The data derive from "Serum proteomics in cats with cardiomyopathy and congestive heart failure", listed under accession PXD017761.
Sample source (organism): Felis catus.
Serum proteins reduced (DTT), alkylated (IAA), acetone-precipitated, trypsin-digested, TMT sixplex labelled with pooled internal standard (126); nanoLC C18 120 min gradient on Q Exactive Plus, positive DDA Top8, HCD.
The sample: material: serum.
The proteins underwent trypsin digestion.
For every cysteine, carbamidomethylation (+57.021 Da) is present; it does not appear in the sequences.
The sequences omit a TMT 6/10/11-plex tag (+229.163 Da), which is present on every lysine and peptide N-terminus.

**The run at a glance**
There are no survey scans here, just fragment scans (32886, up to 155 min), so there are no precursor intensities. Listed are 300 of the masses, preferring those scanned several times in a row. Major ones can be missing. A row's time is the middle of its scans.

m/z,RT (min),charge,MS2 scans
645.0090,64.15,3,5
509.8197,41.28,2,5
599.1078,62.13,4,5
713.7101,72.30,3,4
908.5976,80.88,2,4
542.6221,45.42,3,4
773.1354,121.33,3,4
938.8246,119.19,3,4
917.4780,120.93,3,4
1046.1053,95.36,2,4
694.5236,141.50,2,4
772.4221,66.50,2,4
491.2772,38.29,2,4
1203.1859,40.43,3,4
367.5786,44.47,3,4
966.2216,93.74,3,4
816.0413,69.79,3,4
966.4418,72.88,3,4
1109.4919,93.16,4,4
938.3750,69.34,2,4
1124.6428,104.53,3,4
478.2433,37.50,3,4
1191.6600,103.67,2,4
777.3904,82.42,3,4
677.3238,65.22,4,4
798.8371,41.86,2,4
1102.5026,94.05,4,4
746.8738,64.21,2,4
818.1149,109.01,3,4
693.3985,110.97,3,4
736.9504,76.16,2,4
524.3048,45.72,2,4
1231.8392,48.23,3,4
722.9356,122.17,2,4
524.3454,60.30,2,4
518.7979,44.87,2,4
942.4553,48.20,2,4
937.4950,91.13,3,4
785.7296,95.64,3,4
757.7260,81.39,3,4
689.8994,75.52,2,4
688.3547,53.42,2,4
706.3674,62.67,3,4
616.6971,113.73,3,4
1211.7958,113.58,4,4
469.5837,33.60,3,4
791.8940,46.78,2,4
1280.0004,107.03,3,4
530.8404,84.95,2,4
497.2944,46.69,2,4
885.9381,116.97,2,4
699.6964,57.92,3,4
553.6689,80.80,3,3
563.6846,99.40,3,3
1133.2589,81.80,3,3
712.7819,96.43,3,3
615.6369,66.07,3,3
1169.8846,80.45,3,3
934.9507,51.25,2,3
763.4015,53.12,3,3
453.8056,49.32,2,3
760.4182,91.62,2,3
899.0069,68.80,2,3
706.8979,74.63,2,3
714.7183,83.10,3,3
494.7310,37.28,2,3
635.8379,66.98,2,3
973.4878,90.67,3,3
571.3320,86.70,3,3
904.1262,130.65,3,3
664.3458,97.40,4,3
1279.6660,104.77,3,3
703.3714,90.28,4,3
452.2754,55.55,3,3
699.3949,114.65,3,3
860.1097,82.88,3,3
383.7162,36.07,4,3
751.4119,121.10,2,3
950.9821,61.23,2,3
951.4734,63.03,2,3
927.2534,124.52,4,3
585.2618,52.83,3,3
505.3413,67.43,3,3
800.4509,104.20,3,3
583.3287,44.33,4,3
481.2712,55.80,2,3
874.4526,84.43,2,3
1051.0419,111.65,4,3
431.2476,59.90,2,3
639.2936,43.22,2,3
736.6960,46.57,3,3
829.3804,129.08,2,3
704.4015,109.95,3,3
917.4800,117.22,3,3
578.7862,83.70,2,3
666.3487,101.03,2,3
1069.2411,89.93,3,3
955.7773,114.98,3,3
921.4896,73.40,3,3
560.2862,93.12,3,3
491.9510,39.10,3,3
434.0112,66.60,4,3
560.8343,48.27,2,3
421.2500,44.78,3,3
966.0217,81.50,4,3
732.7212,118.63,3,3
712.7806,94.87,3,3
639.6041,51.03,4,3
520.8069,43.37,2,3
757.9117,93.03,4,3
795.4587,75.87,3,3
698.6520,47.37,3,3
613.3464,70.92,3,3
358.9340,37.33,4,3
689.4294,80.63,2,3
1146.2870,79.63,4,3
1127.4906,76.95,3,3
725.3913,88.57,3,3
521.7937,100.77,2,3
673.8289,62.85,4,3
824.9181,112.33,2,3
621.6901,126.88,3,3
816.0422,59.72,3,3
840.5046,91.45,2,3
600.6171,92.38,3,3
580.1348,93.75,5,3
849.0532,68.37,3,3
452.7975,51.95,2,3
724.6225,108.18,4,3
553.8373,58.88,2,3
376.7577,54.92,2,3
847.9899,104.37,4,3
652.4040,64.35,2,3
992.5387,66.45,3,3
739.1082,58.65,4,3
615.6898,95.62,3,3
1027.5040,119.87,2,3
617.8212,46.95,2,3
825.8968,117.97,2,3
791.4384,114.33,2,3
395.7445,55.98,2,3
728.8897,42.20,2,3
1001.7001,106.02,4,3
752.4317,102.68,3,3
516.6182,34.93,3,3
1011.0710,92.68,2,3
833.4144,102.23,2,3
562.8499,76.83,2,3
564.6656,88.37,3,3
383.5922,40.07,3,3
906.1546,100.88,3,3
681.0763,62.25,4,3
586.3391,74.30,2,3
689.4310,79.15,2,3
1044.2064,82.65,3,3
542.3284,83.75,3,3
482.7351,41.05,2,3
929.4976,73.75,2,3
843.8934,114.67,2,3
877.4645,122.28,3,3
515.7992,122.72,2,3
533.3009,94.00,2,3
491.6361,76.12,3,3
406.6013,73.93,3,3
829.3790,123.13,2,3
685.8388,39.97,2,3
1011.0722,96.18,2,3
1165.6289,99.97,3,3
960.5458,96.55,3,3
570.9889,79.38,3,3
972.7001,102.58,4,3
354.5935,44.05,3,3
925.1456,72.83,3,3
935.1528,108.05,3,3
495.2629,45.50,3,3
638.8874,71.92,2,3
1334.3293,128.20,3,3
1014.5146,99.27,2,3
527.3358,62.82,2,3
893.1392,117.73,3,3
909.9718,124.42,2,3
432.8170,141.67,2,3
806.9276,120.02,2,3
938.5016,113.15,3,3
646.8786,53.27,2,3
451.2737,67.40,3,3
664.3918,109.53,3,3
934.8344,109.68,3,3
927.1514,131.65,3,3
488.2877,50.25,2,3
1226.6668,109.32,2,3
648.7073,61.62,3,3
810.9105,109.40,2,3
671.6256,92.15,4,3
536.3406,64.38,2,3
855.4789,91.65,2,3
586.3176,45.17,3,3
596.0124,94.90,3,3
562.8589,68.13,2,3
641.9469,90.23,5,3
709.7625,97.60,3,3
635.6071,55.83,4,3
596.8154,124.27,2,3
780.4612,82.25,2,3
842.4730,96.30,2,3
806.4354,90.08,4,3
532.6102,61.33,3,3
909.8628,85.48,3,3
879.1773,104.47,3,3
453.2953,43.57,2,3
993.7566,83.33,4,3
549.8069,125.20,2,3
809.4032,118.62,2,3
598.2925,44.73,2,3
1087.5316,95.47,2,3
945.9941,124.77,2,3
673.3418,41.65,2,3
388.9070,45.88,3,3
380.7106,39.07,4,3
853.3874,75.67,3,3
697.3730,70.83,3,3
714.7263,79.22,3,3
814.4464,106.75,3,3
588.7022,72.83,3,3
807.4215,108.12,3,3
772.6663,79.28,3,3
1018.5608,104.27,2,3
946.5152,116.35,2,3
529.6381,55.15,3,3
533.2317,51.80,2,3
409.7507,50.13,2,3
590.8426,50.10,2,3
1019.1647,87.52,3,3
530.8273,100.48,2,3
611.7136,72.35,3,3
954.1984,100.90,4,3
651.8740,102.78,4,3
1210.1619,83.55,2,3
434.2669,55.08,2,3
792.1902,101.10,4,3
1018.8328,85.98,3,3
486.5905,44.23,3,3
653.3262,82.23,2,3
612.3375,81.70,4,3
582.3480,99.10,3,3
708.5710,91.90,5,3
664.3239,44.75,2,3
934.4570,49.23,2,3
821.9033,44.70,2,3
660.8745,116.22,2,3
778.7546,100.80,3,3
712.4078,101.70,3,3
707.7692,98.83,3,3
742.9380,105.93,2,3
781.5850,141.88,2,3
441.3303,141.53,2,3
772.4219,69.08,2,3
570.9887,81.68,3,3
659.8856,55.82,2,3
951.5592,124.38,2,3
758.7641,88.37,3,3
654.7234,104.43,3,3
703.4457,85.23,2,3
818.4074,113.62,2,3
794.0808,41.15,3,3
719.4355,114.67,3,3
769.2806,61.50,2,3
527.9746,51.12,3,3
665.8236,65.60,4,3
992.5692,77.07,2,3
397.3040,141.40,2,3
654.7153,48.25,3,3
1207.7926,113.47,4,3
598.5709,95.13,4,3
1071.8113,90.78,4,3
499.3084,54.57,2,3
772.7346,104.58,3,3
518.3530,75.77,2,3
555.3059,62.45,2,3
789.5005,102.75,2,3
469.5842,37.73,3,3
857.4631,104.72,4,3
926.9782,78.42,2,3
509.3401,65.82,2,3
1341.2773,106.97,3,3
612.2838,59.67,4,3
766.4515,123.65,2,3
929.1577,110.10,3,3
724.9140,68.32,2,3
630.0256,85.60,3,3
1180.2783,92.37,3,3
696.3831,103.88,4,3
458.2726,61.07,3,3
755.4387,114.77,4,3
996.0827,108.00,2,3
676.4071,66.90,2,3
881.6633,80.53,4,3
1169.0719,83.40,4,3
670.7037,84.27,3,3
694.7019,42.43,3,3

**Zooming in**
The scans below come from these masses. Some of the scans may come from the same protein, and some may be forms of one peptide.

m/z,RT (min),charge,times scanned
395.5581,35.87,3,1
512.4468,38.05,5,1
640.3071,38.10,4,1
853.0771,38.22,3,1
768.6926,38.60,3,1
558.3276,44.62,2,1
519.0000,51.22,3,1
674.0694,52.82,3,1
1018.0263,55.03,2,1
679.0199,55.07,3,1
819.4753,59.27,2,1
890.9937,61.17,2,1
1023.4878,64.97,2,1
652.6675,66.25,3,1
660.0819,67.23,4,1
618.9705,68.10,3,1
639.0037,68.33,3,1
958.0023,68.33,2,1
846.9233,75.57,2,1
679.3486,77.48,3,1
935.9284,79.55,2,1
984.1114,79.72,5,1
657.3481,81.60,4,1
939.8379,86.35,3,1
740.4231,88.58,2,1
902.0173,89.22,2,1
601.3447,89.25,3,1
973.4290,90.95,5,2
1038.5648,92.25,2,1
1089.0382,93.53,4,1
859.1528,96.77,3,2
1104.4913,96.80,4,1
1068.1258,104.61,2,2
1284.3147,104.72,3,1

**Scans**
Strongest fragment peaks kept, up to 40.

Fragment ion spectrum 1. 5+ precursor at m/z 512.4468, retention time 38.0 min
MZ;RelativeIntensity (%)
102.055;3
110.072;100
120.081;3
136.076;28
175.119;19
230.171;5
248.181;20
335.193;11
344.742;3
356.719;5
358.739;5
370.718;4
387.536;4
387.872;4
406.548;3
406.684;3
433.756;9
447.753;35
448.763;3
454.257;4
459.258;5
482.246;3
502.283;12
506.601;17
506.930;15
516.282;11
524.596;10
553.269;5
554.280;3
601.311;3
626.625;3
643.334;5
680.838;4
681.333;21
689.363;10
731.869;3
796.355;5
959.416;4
ID: RPGAEPGHEGSTGHYN[+0.9840]QYSQR
Probability: 0.95
Explained peaks:
- 102.06: imm E
- 110.07: imm H
- 136.08: imm Y
- 175.12: y1+
- 230.17: tag ion
- 370.72: b5++
- 387.54: b9+++
- 387.87: b9+++ isotope
- 406.55: b10+++
- 447.75: b7++
- 516.28: b8++
- 553.27: y4+
- 626.63: b16+++
- 681.33: y5+
- 731.87: b13++
- 796.36: y6+
- 959.42: y7+

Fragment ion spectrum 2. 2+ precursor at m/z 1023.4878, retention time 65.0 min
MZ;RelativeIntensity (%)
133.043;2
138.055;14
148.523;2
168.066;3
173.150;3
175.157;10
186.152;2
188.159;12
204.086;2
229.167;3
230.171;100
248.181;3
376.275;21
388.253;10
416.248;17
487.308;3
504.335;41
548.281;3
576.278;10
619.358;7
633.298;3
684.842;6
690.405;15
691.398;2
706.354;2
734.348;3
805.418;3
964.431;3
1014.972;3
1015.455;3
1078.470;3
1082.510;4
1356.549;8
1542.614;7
ID: WCGTTENYDADQK
Probability: 0.99
Explained peaks:
- 133.04: imm C(cam)
- 230.17: tag ion
- 376.28: y1+
- 388.25: a1+
- 416.25: b1+
- 487.31: y2-NH3+
- 504.34: y2+
- 548.28: a2+
- 576.28: b2+
- 619.36: y3+
- 633.30: b3+
- 690.41: y4+
- 706.35: a4+
- 734.35: b4+
- 805.42: y5+
- 964.43: b6+
- 1014.97: parent-NH3++
- 1078.47: b7+
- 1082.51: y7+
- 1356.55: b9+
- 1542.61: b11+

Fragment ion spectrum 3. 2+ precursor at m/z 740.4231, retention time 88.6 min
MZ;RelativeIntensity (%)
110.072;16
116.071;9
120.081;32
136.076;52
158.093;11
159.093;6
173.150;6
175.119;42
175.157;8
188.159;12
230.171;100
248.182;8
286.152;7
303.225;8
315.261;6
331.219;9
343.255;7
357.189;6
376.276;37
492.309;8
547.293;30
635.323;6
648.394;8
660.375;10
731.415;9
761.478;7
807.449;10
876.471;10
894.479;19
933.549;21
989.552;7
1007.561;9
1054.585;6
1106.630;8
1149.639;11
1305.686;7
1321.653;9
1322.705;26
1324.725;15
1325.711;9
ID: TTDLFSLVAQR
Probability: 0.99
Explained peaks:
- 120.08: imm F
- 158.09: y1-NH3+
- 175.12: y1+
- 230.17: tag ion
- 286.15: y2-NH3+
- 303.23: a1+
- 331.22: b1+
- 357.19: y3-NH3+
- 547.29: b3+
- 660.38: b4+
- 731.42: parent-H2O++
- 807.45: b5+
- 876.47: b6-H2O+
- 894.48: b6+
- 933.55: y8+
- 989.55: b7-H2O+
- 1007.56: b7+
- 1106.63: b8+

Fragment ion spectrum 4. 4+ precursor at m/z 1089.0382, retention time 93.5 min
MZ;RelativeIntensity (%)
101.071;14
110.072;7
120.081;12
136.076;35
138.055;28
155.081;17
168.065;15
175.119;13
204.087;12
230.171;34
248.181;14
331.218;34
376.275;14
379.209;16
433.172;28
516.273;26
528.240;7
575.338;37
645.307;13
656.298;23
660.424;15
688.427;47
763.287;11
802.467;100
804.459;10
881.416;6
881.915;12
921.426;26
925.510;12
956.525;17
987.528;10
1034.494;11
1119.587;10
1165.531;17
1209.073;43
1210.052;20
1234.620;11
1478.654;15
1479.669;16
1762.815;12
ID: TPFINPGYDTGNGIQLP[+15.9949]GTSGQQPSVGQQMIFEEHGFR as its M+3 isotope
Probability: 0.75
Could also be: TPFINP[+15.9949]GYDTGNGIQLPGTSGQQPSVGQQMIFEEHGFR as its M+3 isotope (0.10)
Explained peaks (best match):
- 101.07: imm Q
- 110.07: imm H
- 120.08: imm F
- 136.08: imm Y
- 155.08: internal PG
- 175.12: y1+
- 230.17: tag ion
- 331.22: b1+
- 379.21: y3+
- 433.17: internal PGYD
- 516.27: y4+
- 575.34: b3+
- 645.31: y5+
- 660.42: a4+
- 688.43: b4+
- 802.47: b5+
- 881.42: y15++
- 881.92: y15++ isotope
- 921.43: y7+
- 956.53: b7+
- 1034.49: y8+
- 1119.59: b8+
- 1165.53: y9+
- 1234.62: b9+

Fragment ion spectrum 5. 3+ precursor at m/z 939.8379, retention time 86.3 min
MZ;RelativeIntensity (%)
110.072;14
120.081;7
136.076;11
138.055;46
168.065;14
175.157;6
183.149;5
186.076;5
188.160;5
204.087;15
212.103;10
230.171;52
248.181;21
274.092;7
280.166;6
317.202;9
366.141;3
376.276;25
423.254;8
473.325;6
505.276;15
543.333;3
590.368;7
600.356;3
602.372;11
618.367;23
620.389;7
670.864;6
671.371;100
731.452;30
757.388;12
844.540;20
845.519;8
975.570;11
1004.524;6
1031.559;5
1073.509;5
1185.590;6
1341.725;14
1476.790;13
ID: STSIIIMLTDGDPNVGESRPEK
Probability: 0.99
Explained peaks:
- 212.10: internal PN
- 230.17: tag ion
- 317.20: b1+
- 376.28: y1+
- 423.25: y5++
- 505.28: b3+
- 590.37: a4+
- 600.36: b4-H2O+
- 602.37: y3+
- 618.37: b4+
- 671.37: y10++
- 731.45: b5+
- 757.39: y12++
- 844.54: b6+
- 845.52: y5+
- 975.57: b7+
- 1031.56: y7+
- 1341.73: y10+
- 1476.79: b12+

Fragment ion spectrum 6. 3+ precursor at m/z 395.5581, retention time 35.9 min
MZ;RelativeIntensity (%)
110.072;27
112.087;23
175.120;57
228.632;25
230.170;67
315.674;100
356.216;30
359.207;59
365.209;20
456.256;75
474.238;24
ID: EDRVPPSR
Probability: 0.99
Explained peaks:
- 112.09: imm R-NH3
- 175.12: y1+
- 228.63: y4++
- 230.17: tag ion
- 315.67: b3++
- 356.22: y6++
- 365.21: b4++
- 456.26: y4+
- 474.24: b2+

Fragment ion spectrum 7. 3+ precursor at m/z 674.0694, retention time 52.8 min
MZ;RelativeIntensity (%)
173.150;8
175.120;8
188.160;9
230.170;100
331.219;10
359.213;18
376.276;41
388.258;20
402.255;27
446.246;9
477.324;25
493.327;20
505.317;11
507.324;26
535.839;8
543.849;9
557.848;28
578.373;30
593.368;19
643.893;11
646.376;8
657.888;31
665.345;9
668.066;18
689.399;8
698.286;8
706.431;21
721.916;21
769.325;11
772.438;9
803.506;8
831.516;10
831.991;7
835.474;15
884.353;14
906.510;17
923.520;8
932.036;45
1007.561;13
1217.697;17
ID: ESKPLTAEQTTK
Probability: 0.99
Explained peaks:
- 230.17: tag ion
- 331.22: a1+
- 359.21: b1+
- 376.28: y1+
- 402.26: b3++
- 446.25: b2+
- 477.32: y2+
- 507.32: b5++
- 557.85: b6++
- 578.37: y3+
- 593.37: b7++
- 657.89: b8++
- 668.07: parent-H2O+++
- 689.40: y4-NH3+
- 706.43: y4+
- 721.92: b9++
- 772.44: b10++
- 803.51: b3+
- 835.47: y5+
- 906.51: y6+
- 1007.56: y7+
- 1217.70: y9+

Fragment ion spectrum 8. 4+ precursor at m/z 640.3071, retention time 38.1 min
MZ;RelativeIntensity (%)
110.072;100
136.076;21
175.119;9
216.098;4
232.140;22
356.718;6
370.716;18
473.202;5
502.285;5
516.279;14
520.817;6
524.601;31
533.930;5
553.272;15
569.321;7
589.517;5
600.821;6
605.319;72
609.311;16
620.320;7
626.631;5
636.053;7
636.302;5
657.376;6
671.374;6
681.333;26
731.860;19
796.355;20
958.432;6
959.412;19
Same neutral mass as scan 1, in a different charge state and at about the same time. The peaks in common include scan 1's b8++, b13++, b16+++, y1+, y4+, y5+, y6+ and y7+.
ID: RPGAEPGHEGSTGHYN[+0.9840]QYSQR
Probability: 0.85
Could also be: none of these (0.15)
Explained peaks:
- 110.07: imm H
- 136.08: imm Y
- 175.12: y1+
- 216.10: internal SQ
- 370.72: b5++
- 516.28: b8++
- 533.93: b14+++
- 553.27: y4+
- 609.31: b10++
- 626.63: b16+++
- 636.05: parent-NH3++++
- 636.30: parent-NH3++++ isotope
- 681.33: y5+
- 731.86: b13++
- 796.36: y6+
- 959.41: y7+

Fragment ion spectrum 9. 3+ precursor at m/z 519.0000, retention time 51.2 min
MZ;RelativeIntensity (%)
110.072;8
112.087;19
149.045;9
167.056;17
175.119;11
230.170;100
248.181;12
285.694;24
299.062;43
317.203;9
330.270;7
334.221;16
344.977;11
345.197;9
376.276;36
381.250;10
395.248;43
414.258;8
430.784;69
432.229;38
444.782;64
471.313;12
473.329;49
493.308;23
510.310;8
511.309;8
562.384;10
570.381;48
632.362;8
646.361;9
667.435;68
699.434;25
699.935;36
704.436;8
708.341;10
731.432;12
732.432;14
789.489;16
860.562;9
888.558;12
ID: SDKVPPPK
Probability: 0.99
Explained peaks:
- 230.17: tag ion
- 285.69: y3++
- 317.20: b1+
- 334.22: y4++
- 376.28: y1+
- 395.25: b3++
- 432.23: b2+
- 444.78: b4++
- 473.33: y2+
- 493.31: b5++
- 562.38: y6++
- 570.38: y3+
- 667.44: y4+
- 789.49: b3+
- 860.56: a4+
- 888.56: b4+

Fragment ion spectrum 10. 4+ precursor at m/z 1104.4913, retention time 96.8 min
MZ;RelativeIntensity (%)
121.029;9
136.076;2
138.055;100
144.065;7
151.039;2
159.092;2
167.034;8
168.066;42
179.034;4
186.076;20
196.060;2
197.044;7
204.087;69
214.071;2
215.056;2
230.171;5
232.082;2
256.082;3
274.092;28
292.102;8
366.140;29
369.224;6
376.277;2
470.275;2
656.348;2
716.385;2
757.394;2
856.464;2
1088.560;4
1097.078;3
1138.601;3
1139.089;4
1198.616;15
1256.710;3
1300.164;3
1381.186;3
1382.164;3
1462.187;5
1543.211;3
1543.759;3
ID: FTNETDSTVIVTWTPPR plus an N-glycan near 2222 Da; its composition is open
Probability: 0.90
Explained peaks:
- 138.06: HexNAc fragment oxonium
- 144.07: HexNAc fragment oxonium
- 159.09: imm W
- 168.07: HexNAc-2H2O oxonium
- 186.08: HexNAc-H2O oxonium
- 204.09: HexNAc oxonium
- 230.17: tag ion
- 274.09: NeuAc-H2O oxonium
- 292.10: NeuAc oxonium
- 366.14: HexHexNAc oxonium
- 369.22: y3+
- 470.28: y4+
- 656.35: y5+
- 757.39: y6+
- 856.46: y7+
- 1097.08: Y0++
- 1198.62: Y1++
- 1256.71: y11+
- 1300.16: Y2++
- 1381.19: Y3++
- 1462.19: Y4++
- 1543.21: Y5++

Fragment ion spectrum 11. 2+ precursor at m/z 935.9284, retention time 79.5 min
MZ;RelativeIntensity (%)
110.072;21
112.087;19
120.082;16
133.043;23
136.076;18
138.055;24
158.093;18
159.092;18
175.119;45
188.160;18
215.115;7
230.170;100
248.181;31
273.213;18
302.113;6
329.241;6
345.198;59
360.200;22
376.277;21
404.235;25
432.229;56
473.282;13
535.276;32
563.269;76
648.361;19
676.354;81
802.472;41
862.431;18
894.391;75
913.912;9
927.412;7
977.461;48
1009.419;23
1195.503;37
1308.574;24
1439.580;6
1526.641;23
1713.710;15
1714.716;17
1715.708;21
ID: DSMIWDCTCIGAGR
Probability: 0.99
Explained peaks:
- 112.09: imm R-NH3
- 133.04: imm C(cam)
- 158.09: y1-NH3+
- 159.09: imm W
- 175.12: y1+
- 215.12: y2-NH3+
- 230.17: tag ion
- 302.11: internal WD
- 345.20: b1+
- 360.20: y4+
- 404.24: a2+
- 432.23: b2+
- 473.28: y5+
- 535.28: a3+
- 563.27: b3+
- 648.36: a4+
- 676.35: b4+
- 862.43: b5+
- 894.39: y8+
- 927.41: parent-NH3++
- 977.46: b6+
- 1009.42: y9+
- 1195.50: y10+
- 1308.57: y11+
- 1526.64: y13+

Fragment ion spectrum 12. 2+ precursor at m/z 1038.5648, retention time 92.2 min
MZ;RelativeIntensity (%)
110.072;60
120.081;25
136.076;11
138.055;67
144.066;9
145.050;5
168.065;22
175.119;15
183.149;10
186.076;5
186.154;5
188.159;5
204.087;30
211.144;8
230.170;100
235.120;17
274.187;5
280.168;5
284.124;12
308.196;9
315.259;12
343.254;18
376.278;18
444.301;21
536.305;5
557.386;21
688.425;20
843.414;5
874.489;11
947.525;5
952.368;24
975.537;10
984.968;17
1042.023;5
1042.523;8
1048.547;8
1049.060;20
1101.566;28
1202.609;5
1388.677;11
ID: ITIMWTPPQSPVTGYR
Probability: 0.90
Explained peaks:
- 136.08: imm Y
- 175.12: y1+
- 230.17: tag ion
- 315.26: a1+
- 343.25: b1+
- 444.30: b2+
- 557.39: b3+
- 688.43: b4+
- 874.49: b5+
- 975.54: b6+
- 1101.57: y10+
- 1202.61: y11+
- 1388.68: y12+

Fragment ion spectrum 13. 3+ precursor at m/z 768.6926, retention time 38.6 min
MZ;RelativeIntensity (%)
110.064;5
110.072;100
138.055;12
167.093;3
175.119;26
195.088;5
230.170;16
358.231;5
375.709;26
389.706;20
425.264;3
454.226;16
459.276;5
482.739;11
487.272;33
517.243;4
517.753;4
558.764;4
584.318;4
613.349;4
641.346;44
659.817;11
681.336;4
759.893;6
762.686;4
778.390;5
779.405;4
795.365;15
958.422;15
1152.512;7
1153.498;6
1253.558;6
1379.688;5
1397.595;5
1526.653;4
ID: GAEPGHEGSTGHYNQYSQR
Probability: 0.99
Explained peaks:
- 110.07: imm H
- 167.09: internal GH-CO
- 175.12: y1+
- 195.09: internal GH
- 230.17: tag ion
- 358.23: b2+
- 389.71: b6++
- 454.23: b7++
- 459.28: a3+
- 482.74: b8++
- 487.27: b3+
- 517.24: b9-H2O++
- 584.32: b4+
- 613.35: a5+
- 641.35: b5+
- 681.34: y5+
- 762.69: parent-H2O+++
- 778.39: b6+
- 795.37: y6+
- 958.42: y7+
- 1152.51: y9+
- 1253.56: y10+
- 1397.60: y12+
- 1526.65: y13+

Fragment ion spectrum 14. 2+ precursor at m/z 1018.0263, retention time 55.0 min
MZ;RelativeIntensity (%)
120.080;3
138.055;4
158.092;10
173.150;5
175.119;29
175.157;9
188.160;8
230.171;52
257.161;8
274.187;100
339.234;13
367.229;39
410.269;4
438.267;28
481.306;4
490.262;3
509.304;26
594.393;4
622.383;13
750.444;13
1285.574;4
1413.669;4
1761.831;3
ID: HAALQTTSAGSGSFTDVR
Probability: 0.90
Explained peaks:
- 120.08: imm F
- 158.09: y1-NH3+
- 175.12: y1+
- 230.17: tag ion
- 257.16: y2-NH3+
- 274.19: y2+
- 339.23: a1+
- 367.23: b1+
- 410.27: a2+
- 438.27: b2+
- 481.31: a3+
- 490.26: y4+
- 509.30: b3+
- 594.39: a4+
- 622.38: b4+
- 750.44: b5+
- 1413.67: y14+

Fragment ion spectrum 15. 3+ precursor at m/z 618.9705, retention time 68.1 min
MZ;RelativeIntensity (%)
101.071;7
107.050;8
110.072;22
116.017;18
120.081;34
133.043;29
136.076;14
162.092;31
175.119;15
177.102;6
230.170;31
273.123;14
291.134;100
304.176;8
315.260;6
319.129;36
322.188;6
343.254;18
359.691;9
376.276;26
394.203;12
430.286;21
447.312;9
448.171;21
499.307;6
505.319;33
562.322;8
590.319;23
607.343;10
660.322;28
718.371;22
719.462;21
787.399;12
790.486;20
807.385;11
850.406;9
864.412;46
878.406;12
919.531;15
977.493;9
ID: LSCQCLGFGSGHFR
Probability: 0.99
Explained peaks:
- 101.07: imm Q
- 110.07: imm H
- 120.08: imm F
- 133.04: imm C(cam)
- 175.12: y1+
- 230.17: tag ion
- 304.18: y2-H2O+
- 315.26: a1+
- 322.19: y2+
- 343.25: b1+
- 430.29: b2+
- 562.32: a3+
- 590.32: b3+
- 660.32: y6+
- 718.37: b4+
- 807.39: y7+
- 850.41: a5+
- 864.41: y8+
- 878.41: b5+
- 977.49: y9+

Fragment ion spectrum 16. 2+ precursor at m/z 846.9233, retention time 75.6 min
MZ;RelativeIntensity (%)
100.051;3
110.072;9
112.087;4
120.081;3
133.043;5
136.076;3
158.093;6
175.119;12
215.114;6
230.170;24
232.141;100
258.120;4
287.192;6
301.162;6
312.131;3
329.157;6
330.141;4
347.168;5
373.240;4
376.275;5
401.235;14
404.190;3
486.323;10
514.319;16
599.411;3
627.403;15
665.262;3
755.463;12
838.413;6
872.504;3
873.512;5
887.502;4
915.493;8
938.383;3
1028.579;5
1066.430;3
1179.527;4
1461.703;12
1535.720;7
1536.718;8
ID: GNLLQCICTGN[+0.9840]GR
Probability: 0.99
Explained peaks:
- 112.09: imm R-NH3
- 133.04: imm C(cam)
- 158.09: y1-NH3+
- 175.12: y1+
- 215.11: y2-NH3+
- 230.17: tag ion
- 232.14: y2+
- 287.19: b1+
- 329.16: y3-H2O+
- 330.14: y3-NH3+
- 347.17: y3+
- 373.24: a2+
- 401.24: b2+
- 404.19: y4+
- 486.32: a3+
- 514.32: b3+
- 599.41: a4+
- 627.40: b4+
- 665.26: y6+
- 755.46: b5+
- 838.41: parent-NH3++
- 887.50: a6+
- 915.49: b6+
- 938.38: y8+
- 1028.58: b7+
- 1179.53: y10+
- 1461.70: b11+

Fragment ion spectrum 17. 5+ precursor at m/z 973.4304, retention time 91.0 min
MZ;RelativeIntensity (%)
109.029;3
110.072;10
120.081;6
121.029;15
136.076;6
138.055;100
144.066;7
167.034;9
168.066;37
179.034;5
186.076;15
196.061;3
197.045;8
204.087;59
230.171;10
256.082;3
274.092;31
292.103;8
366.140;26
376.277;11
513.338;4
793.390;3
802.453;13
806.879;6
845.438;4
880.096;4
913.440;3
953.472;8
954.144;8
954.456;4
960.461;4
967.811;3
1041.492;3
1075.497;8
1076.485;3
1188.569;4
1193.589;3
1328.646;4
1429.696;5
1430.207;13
ID: unknown

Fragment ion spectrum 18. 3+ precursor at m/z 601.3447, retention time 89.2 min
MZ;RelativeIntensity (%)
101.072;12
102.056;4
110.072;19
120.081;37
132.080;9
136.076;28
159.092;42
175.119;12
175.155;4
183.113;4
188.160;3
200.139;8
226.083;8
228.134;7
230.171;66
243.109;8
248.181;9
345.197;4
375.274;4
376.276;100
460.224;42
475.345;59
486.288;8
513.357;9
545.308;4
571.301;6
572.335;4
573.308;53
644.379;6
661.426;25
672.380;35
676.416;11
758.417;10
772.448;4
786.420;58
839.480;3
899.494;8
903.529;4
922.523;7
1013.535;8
ID: DDLVNINQWVK
Probability: 0.99
Explained peaks:
- 101.07: imm Q
- 159.09: imm W
- 200.14: internal NI-CO
- 228.13: internal NI
- 230.17: tag ion
- 243.11: internal NQ
- 345.20: b1+
- 376.28: y1+
- 460.22: b2+
- 475.35: y2+
- 545.31: a3+
- 573.31: b3+
- 644.38: a4+
- 661.43: y3+
- 672.38: b4+
- 772.45: y4-NH3+
- 786.42: b5+
- 899.49: b6+
- 903.53: y5+

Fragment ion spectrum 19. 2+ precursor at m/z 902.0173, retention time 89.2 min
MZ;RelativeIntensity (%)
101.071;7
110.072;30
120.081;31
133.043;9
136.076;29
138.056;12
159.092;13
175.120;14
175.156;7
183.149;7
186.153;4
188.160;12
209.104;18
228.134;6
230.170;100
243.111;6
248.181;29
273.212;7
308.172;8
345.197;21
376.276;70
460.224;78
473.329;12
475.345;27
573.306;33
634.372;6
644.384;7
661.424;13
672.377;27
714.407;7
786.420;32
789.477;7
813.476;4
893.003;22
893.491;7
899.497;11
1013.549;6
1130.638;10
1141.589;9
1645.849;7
ID: DDLVNINQWVK as its M+1 isotope
Probability: 0.99
Explained peaks:
- 101.07: imm Q
- 159.09: imm W
- 228.13: internal NI
- 230.17: tag ion
- 243.11: internal NQ
- 345.20: b1+
- 376.28: y1+
- 460.22: b2+
- 475.35: y2+
- 573.31: b3+
- 644.38: a4+
- 661.42: y3+
- 672.38: b4+
- 786.42: b5+
- 789.48: y4+
- 893.00: parent-NH3++
- 899.50: b6+
- 1013.55: b7+

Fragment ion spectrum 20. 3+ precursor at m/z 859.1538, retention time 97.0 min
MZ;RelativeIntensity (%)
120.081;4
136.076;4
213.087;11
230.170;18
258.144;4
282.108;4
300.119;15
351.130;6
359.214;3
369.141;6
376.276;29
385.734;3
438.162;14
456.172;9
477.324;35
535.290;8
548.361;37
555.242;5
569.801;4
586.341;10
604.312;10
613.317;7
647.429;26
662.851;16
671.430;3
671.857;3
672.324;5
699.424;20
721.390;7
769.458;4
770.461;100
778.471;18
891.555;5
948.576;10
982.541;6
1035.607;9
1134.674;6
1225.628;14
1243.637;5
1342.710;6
ID: EINLAPDSSSVVVSGLMVATK
Probability: 0.99
Explained peaks:
- 213.09: internal PD
- 230.17: tag ion
- 258.14: internal SGL
- 282.11: internal PDS-H2O
- 300.12: internal PDS
- 359.21: b1+
- 376.28: y1+
- 477.32: y2+
- 548.36: y3+
- 586.34: b3+
- 647.43: y4+
- 671.43: a4+
- 699.42: b4+
- 770.46: b5+
- 778.47: y5+
- 891.56: y6+
- 948.58: y7+
- 982.54: b7+
- 1035.61: y8+
- 1134.67: y9+
- 1225.63: b10-H2O+
- 1243.64: b10+
- 1342.71: b11+

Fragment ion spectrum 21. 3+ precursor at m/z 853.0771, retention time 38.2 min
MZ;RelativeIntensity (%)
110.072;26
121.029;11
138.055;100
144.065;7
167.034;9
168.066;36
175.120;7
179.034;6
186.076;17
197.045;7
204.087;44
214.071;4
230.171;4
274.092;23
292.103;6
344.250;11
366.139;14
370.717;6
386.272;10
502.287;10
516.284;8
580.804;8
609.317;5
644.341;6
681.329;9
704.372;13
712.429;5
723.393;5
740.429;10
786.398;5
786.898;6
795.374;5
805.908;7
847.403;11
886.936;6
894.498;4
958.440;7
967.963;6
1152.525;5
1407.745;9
Against scan 1, this peptide measures about 0.99 Da lighter. Shared peaks include that scan's b5++, b8++, y1+ and y5+. Shifted by that mass: scan 1's y6+ to 795.37, y7+ to 958.44.
ID: RPGAEPGHEGSTGHYNQYSQR
Probability: 0.99
Explained peaks:
- 110.07: imm H
- 175.12: y1+
- 230.17: tag ion
- 370.72: b5++
- 386.27: b1+
- 516.28: b8++
- 580.80: b9++
- 609.32: b10++
- 681.33: y5+
- 712.43: a5+
- 723.39: b5-NH3+
- 740.43: b5+
- 795.37: y6+
- 847.40: parent-NH3+++
- 894.50: b7+
- 958.44: y7+
- 1152.53: y9+

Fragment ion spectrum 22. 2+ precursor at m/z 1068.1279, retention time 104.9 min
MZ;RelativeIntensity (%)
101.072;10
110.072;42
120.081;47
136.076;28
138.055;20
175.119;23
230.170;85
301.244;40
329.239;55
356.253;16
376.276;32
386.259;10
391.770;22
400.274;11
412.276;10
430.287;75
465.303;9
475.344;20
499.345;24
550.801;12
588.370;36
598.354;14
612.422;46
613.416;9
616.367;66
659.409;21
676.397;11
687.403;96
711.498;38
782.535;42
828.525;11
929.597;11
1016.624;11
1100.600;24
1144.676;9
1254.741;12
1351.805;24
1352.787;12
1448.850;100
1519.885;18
ID: VTWAPPPSIELTNLLVR
Probability: 0.99
Explained peaks:
- 175.12: y1+
- 230.17: tag ion
- 301.24: a1+
- 329.24: b1+
- 412.28: b2-H2O+
- 430.29: b2+
- 588.37: a3+
- 598.35: b3-H2O+
- 616.37: b3+
- 659.41: a4+
- 676.40: y12++
- 687.40: b4+
- 828.53: y7+
- 1254.74: y11+
- 1351.81: y12+
- 1448.85: y13+
- 1519.89: y14+

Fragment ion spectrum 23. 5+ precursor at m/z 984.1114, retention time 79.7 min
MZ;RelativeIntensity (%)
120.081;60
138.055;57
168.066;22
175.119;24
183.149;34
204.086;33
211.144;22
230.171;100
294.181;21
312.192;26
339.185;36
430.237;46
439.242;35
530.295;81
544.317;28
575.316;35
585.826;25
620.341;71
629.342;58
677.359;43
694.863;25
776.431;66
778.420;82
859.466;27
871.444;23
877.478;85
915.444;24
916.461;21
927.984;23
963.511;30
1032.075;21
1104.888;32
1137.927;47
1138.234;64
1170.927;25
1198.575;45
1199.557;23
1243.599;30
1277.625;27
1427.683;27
ID: YHFVTPLTSMVVTKPEDNEDQTAIADKPGEGPADTEVAR
Probability: 0.90
Explained peaks:
- 120.08: imm F
- 175.12: y1+
- 183.15: internal PL-CO
- 211.14: internal PL
- 230.17: tag ion
- 294.18: internal TPL-H2O
- 312.19: internal TPL
- 339.19: b3++
- 430.24: b5-H2O++
- 439.24: b5++
- 530.30: b2+
- 544.32: b7++
- 575.32: y5+
- 585.83: b8-H2O++
- 629.34: b9-H2O++
- 677.36: b3+
- 694.86: b10-H2O++
- 776.43: b4+
- 778.42: y13++
- 859.47: b5-H2O+
- 871.44: y15++
- 877.48: b5+
- 915.44: y9+
- 927.98: y16++
- 963.51: y17++
- 1032.08: b14++
- 1104.89: y27+++
- 1137.93: y28+++
- 1170.93: y29+++
- 1198.58: y12+
- 1427.68: y25++

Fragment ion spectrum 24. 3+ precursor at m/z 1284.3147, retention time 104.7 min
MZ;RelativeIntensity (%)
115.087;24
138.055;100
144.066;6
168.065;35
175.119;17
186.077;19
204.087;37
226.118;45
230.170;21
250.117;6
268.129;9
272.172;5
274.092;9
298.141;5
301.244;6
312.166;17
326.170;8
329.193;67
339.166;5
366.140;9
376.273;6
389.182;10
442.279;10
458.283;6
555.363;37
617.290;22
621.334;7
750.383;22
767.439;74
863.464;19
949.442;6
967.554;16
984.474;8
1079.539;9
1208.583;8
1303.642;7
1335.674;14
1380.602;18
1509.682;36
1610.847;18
ID: VEYELSEEGDEPQYLDLPSTATSVSIPDLLPGR as its M+2 isotope
Probability: 0.90
Explained peaks:
- 175.12: y1+
- 226.12: internal PQ
- 230.17: tag ion
- 301.24: a1+
- 312.17: y3-NH3+
- 326.17: internal DLP
- 329.19: y3+
- 389.18: internal PQY
- 442.28: y4+
- 458.28: b2+
- 555.36: y5+
- 617.29: internal PQYLD
- 621.33: b3+
- 750.38: b4+
- 767.44: y7+
- 863.46: b5+
- 967.55: y9+
- 1079.54: b7+
- 1208.58: b8+
- 1509.68: b11+
- 1610.85: y16+

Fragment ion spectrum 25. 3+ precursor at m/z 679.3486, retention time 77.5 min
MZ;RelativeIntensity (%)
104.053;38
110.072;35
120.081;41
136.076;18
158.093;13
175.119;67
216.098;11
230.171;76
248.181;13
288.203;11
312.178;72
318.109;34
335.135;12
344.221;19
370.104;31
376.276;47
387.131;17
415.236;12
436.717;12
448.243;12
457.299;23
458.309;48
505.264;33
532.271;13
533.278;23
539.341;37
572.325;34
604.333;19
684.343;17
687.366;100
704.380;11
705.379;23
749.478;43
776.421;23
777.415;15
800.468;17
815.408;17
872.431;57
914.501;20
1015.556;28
ID: NIDDQGM[+15.9949]TNINDGLLR as its M+2 isotope
Probability: 0.99
Explained peaks:
- 104.05: imm M
- 158.09: y1-NH3+
- 175.12: y1+
- 230.17: tag ion
- 288.20: y2+
- 457.30: b2+
- 458.31: y4+
- 572.33: b3+
- 800.47: y7+
- 815.41: b5+
- 872.43: b6+
- 914.50: y8+
- 1015.56: y9+

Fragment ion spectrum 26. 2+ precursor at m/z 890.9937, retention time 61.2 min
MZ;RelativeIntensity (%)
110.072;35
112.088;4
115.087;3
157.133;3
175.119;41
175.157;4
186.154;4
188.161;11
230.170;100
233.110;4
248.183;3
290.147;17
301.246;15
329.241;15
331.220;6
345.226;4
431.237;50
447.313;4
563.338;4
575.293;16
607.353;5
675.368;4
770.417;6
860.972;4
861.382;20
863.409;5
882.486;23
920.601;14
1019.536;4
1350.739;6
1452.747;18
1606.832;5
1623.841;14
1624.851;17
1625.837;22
ID: VSFKPSMDQQR
Probability: 0.98
Explained peaks:
- 112.09: imm R-NH3
- 175.12: y1+
- 230.17: tag ion
- 301.25: a1+
- 329.24: b1+
- 431.24: y3+
- 563.34: b3+
- 861.38: y7+
- 882.49: parent-NH3++
- 920.60: b4+
- 1350.74: b8+
- 1452.75: y10+

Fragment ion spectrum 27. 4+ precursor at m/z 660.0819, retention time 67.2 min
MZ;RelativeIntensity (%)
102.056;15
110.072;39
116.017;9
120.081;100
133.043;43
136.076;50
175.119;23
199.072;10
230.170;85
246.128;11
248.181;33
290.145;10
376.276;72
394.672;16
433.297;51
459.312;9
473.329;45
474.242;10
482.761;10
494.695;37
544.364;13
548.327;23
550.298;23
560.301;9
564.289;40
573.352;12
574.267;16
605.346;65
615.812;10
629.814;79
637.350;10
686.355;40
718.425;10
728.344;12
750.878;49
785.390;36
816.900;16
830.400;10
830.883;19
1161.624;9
ID: RPHETGGYMLECVCLGN[+0.9840]GK
Probability: 0.99
Explained peaks:
- 102.06: imm E
- 110.07: imm H
- 133.04: imm C(cam)
- 136.08: imm Y
- 230.17: tag ion
- 376.28: y1+
- 433.30: y2+
- 482.76: b7++
- 548.33: y3+
- 564.29: b8++
- 605.35: y4+
- 629.81: b9++
- 686.36: b10++
- 718.43: y5+
- 750.88: b11++
- 830.88: b12++

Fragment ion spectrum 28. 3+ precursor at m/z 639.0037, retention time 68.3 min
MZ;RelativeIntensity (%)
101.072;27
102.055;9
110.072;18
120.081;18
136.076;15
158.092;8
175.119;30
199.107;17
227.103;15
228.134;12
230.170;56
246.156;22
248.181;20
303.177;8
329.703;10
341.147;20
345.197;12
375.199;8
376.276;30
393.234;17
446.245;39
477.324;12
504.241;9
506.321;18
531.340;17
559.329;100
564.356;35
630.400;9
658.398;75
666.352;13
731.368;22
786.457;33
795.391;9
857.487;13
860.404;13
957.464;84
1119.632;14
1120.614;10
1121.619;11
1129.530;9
ID: DTLVQATPENIEEAR
Probability: 0.99
Explained peaks:
- 101.07: imm Q
- 102.06: imm E
- 158.09: y1-NH3+
- 175.12: y1+
- 199.11: internal TP
- 227.10: internal PE
- 228.13: internal VQ
- 230.17: tag ion
- 246.16: y2+
- 341.15: internal PEN
- 345.20: b1+
- 375.20: y3+
- 446.25: b2+
- 504.24: y4+
- 559.33: b3+
- 630.40: a4+
- 658.40: b4+
- 731.37: y6+
- 786.46: b5+
- 857.49: b6+
- 860.40: y7+
- 957.46: y8+

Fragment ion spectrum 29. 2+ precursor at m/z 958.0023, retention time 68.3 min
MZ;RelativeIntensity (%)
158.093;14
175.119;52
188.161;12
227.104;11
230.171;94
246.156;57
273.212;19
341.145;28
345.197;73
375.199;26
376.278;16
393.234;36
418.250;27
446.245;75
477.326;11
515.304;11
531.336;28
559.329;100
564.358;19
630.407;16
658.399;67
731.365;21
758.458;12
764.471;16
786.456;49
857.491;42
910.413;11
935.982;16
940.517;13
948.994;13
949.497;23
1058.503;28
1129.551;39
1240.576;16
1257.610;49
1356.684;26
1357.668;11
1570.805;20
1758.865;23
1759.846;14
The same neutral mass as scan 28, in a different charge state and at about the same time. Recurring here: scan 28's b3+, b4+, b5+, b6+, y1+, y2+, y3+ and y6+.
ID: DTLVQATPENIEEAR
Probability: 0.99
Explained peaks:
- 158.09: y1-NH3+
- 175.12: y1+
- 227.10: internal PE
- 230.17: tag ion
- 246.16: y2+
- 341.15: internal PEN
- 345.20: b1+
- 375.20: y3+
- 418.25: a2+
- 446.25: b2+
- 531.34: a3+
- 559.33: b3+
- 630.41: a4+
- 658.40: b4+
- 731.37: y6+
- 758.46: a5+
- 786.46: b5+
- 857.49: b6+
- 948.99: parent-H2O++
- 949.50: parent-NH3++
- 1058.50: y9+
- 1129.55: y10+
- 1240.58: y11-NH3+
- 1257.61: y11+
- 1356.68: y12+
- 1570.81: y14+

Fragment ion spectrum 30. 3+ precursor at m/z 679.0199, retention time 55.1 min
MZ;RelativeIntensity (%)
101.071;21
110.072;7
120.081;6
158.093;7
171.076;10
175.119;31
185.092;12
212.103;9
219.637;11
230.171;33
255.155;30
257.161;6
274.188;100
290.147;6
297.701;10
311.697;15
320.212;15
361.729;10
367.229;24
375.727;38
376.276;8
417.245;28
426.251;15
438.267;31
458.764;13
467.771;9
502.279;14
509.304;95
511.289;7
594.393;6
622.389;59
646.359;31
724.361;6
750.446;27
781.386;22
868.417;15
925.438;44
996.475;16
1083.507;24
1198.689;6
Same neutral mass as scan 14, in a different charge state and at about the same time. Shared peaks include scan 14's b1+, b2+, b3+, b4+, b5+, y1+ and y2+.
ID: HAALQTTSAGSGSFTDVR
Probability: 0.99
Explained peaks:
- 101.07: imm Q
- 110.07: imm H
- 120.08: imm F
- 158.09: y1-NH3+
- 175.12: y1+
- 219.64: b2++
- 230.17: tag ion
- 255.16: b3++
- 257.16: y2-NH3+
- 274.19: y2+
- 311.70: b4++
- 367.23: b1+
- 375.73: b5++
- 417.25: b6-H2O++
- 426.25: b6++
- 438.27: b2+
- 467.77: b7-H2O++
- 509.30: b3+
- 511.29: b8-H2O++
- 594.39: a4+
- 622.39: b4+
- 724.36: y6+
- 750.45: b5+
- 781.39: y7+
- 868.42: y8+
- 925.44: y9+
- 996.48: y10+
- 1083.51: y11+

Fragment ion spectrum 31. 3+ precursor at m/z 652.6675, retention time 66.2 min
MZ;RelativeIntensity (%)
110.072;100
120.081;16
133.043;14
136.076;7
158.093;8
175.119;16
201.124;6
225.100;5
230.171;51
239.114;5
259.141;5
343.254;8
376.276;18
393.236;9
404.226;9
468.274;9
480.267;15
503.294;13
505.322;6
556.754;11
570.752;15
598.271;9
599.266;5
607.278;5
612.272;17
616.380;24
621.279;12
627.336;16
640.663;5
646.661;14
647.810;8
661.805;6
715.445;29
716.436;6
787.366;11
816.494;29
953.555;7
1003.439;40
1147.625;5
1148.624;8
ID: YSFCTDHTVLVQTR
Probability: 0.99
Explained peaks:
- 110.07: imm H
- 120.08: imm F
- 133.04: imm C(cam)
- 136.08: imm Y
- 158.09: y1-NH3+
- 175.12: y1+
- 201.12: internal TV
- 230.17: tag ion
- 239.11: internal HT
- 259.14: y2-NH3+
- 393.24: b1+
- 404.23: y3+
- 468.27: y8-H2O++
- 480.27: b2+
- 503.29: y4+
- 570.75: b7++
- 612.27: b8-H2O++
- 616.38: y5+
- 621.28: b8++
- 627.34: b3+
- 646.66: parent-H2O+++
- 661.81: b9-H2O++
- 715.45: y6+
- 787.37: b4+
- 816.49: y7+
- 953.56: y8+
- 1003.44: b6+

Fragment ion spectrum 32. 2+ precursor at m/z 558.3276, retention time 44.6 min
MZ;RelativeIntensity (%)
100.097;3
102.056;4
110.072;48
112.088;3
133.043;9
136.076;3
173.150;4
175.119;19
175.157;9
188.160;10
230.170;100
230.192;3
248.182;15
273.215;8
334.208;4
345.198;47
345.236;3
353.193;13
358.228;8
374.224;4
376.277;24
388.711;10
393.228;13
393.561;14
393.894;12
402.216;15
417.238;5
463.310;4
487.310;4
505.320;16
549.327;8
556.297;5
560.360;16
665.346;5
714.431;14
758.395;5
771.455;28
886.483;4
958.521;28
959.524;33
ID: N[+0.9840]GPGPSK
Probability: 0.99
Explained peaks:
- 230.17: tag ion
- 345.20: b1+
- 374.22: a2+
- 376.28: y1+
- 402.22: b2+
- 463.31: y2+
- 549.33: parent-H2O++
- 556.30: b4+
- 560.36: y3+
- 714.43: y5+
- 771.46: y6+

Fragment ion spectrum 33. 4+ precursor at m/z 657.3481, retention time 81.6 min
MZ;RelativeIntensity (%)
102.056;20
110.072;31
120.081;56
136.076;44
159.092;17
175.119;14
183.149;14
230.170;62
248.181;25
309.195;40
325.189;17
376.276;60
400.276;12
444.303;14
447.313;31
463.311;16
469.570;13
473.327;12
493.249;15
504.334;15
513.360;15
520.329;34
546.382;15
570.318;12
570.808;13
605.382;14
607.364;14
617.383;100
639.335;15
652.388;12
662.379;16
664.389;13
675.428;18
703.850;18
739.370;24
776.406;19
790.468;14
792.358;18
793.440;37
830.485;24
ID: ITYGETGGNSPVQEFTVPGSK
Probability: 0.90
Explained peaks:
- 102.06: imm E
- 120.08: imm F
- 136.08: imm Y
- 230.17: tag ion
- 309.20: y4++
- 325.19: internal PVQ
- 376.28: y1+
- 444.30: b2+
- 463.31: y2+
- 520.33: y3+
- 607.36: b3+
- 617.38: y4+
- 664.39: b4+
- 793.44: b5+

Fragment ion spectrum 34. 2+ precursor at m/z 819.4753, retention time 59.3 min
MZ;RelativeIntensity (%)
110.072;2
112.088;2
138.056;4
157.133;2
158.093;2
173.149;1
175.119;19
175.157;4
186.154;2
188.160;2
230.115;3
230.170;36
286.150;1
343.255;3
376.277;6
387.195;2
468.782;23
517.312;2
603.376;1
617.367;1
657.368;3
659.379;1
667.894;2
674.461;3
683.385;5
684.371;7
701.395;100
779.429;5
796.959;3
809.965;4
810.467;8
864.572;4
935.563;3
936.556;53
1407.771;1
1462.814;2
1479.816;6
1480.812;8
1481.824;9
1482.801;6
ID: SKFDPSLTQR as its M+1 isotope
Probability: 0.99
Explained peaks:
- 112.09: imm R-NH3
- 158.09: y1-NH3+
- 175.12: y1+
- 230.12: internal TQ
- 230.17: tag ion
- 286.15: y2-NH3+
- 387.20: y3-NH3+
- 517.31: y4+
- 617.37: b7++
- 659.38: b8-NH3++
- 667.89: b8++
- 674.46: b2+
- 683.39: y6-H2O+
- 684.37: y6-NH3+
- 701.40: y6+
- 809.97: parent-H2O++
- 810.47: parent-NH3++
- 936.56: b4+

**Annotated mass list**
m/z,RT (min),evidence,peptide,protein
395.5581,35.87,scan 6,EDRVPPSR,FN1
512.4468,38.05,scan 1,RPGAEPGHEGSTGHYN[+0.9840]QYSQR,FN1
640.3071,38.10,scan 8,RPGAEPGHEGSTGHYN[+0.9840]QYSQR,FN1
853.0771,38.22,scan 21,RPGAEPGHEGSTGHYNQYSQR,FN1
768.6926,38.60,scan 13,GAEPGHEGSTGHYNQYSQR,FN1
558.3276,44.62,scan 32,N[+0.9840]GPGPSK,FN1
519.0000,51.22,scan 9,SDKVPPPK,FN1
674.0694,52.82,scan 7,ESKPLTAEQTTK,FN1
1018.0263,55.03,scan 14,HAALQTTSAGSGSFTDVR,FN1
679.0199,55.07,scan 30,HAALQTTSAGSGSFTDVR,FN1
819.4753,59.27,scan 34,SKFDPSLTQR as its M+1 isotope,SERPINF2
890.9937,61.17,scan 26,VSFKPSMDQQR,ITIH3
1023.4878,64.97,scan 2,WCGTTENYDADQK,FN1
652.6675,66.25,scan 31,YSFCTDHTVLVQTR,FN1
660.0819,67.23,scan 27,RPHETGGYMLECVCLGN[+0.9840]GK,FN1
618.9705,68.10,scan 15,LSCQCLGFGSGHFR,FN1
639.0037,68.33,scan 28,DTLVQATPENIEEAR,ITIH3
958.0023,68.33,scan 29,DTLVQATPENIEEAR,ITIH3
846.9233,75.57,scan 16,GNLLQCICTGN[+0.9840]GR,FN1
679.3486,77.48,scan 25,NIDDQGM[+15.9949]TNINDGLLR as its M+2 isotope,ITIH3
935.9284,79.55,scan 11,DSMIWDCTCIGAGR,FN1
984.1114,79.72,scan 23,YHFVTPLTSMVVTKPEDNEDQTAIADKPGEGPADTEVAR,ITIH3
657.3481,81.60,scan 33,ITYGETGGNSPVQEFTVPGSK,FN1
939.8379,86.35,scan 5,STSIIIMLTDGDPNVGESRPEK,ITIH3
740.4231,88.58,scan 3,TTDLFSLVAQR,SERPINF2
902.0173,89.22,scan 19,DDLVNINQWVK as its M+1 isotope,SERPINF2
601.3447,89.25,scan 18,DDLVNINQWVK,SERPINF2
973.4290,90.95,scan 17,no label,-
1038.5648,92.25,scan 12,ITIMWTPPQSPVTGYR,FN1
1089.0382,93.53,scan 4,TPFINPGYDTGNGIQLP[+15.9949]GTSGQQPSVGQQMIFEEHGFR as its M+3 isotope (site uncertain),FN1
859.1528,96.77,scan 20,EINLAPDSSSVVVSGLMVATK,FN1
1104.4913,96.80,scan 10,FTNETDSTVIVTWTPPR plus an N-glycan near 2222 Da; its composition is open,FN1
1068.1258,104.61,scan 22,VTWAPPPSIELTNLLVR,FN1
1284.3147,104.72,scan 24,VEYELSEEGDEPQYLDLPSTATSVSIPDLLPGR as its M+2 isotope,FN1

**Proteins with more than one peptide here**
- Scans 1, 2, 4, 6, 7, 8, 9, 10, 11, 12, 13, 14, 15, 16, 20, 21, 22, 24, 27, 30, 31, 32 and 33: 20 peptides of Fibronectin (FN1, A0ABI7ZSN8). These scans cover residues 117-130, 156-174, 253-265, 273-290, 398-411, 445-457, 752-784, 904-911, 923-938, 985-996, 1005-1021, 1285-1301, 1403-1410, 1480-1500, 1580-1586, 1767-1787, 2020-2057, 2230-2243 and 2334-2354 of its 2384 residues.
- Scans 3, 18, 19 and 34: 3 peptides of Serpin domain-containing protein (SERPINF2, A0ABI8AJH7). These scans cover residues 98-108, 207-217 and 251-260 of its 499 residues.
- Scans 5, 23, 25, 26, 28 and 29: 5 peptides of Inter-alpha-trypsin inhibitor heavy chain H3 (ITIH3, A0ABI8ADJ3). These scans cover residues 217-227, 327-341, 346-361, 379-400 and 585-623 of its 884 residues.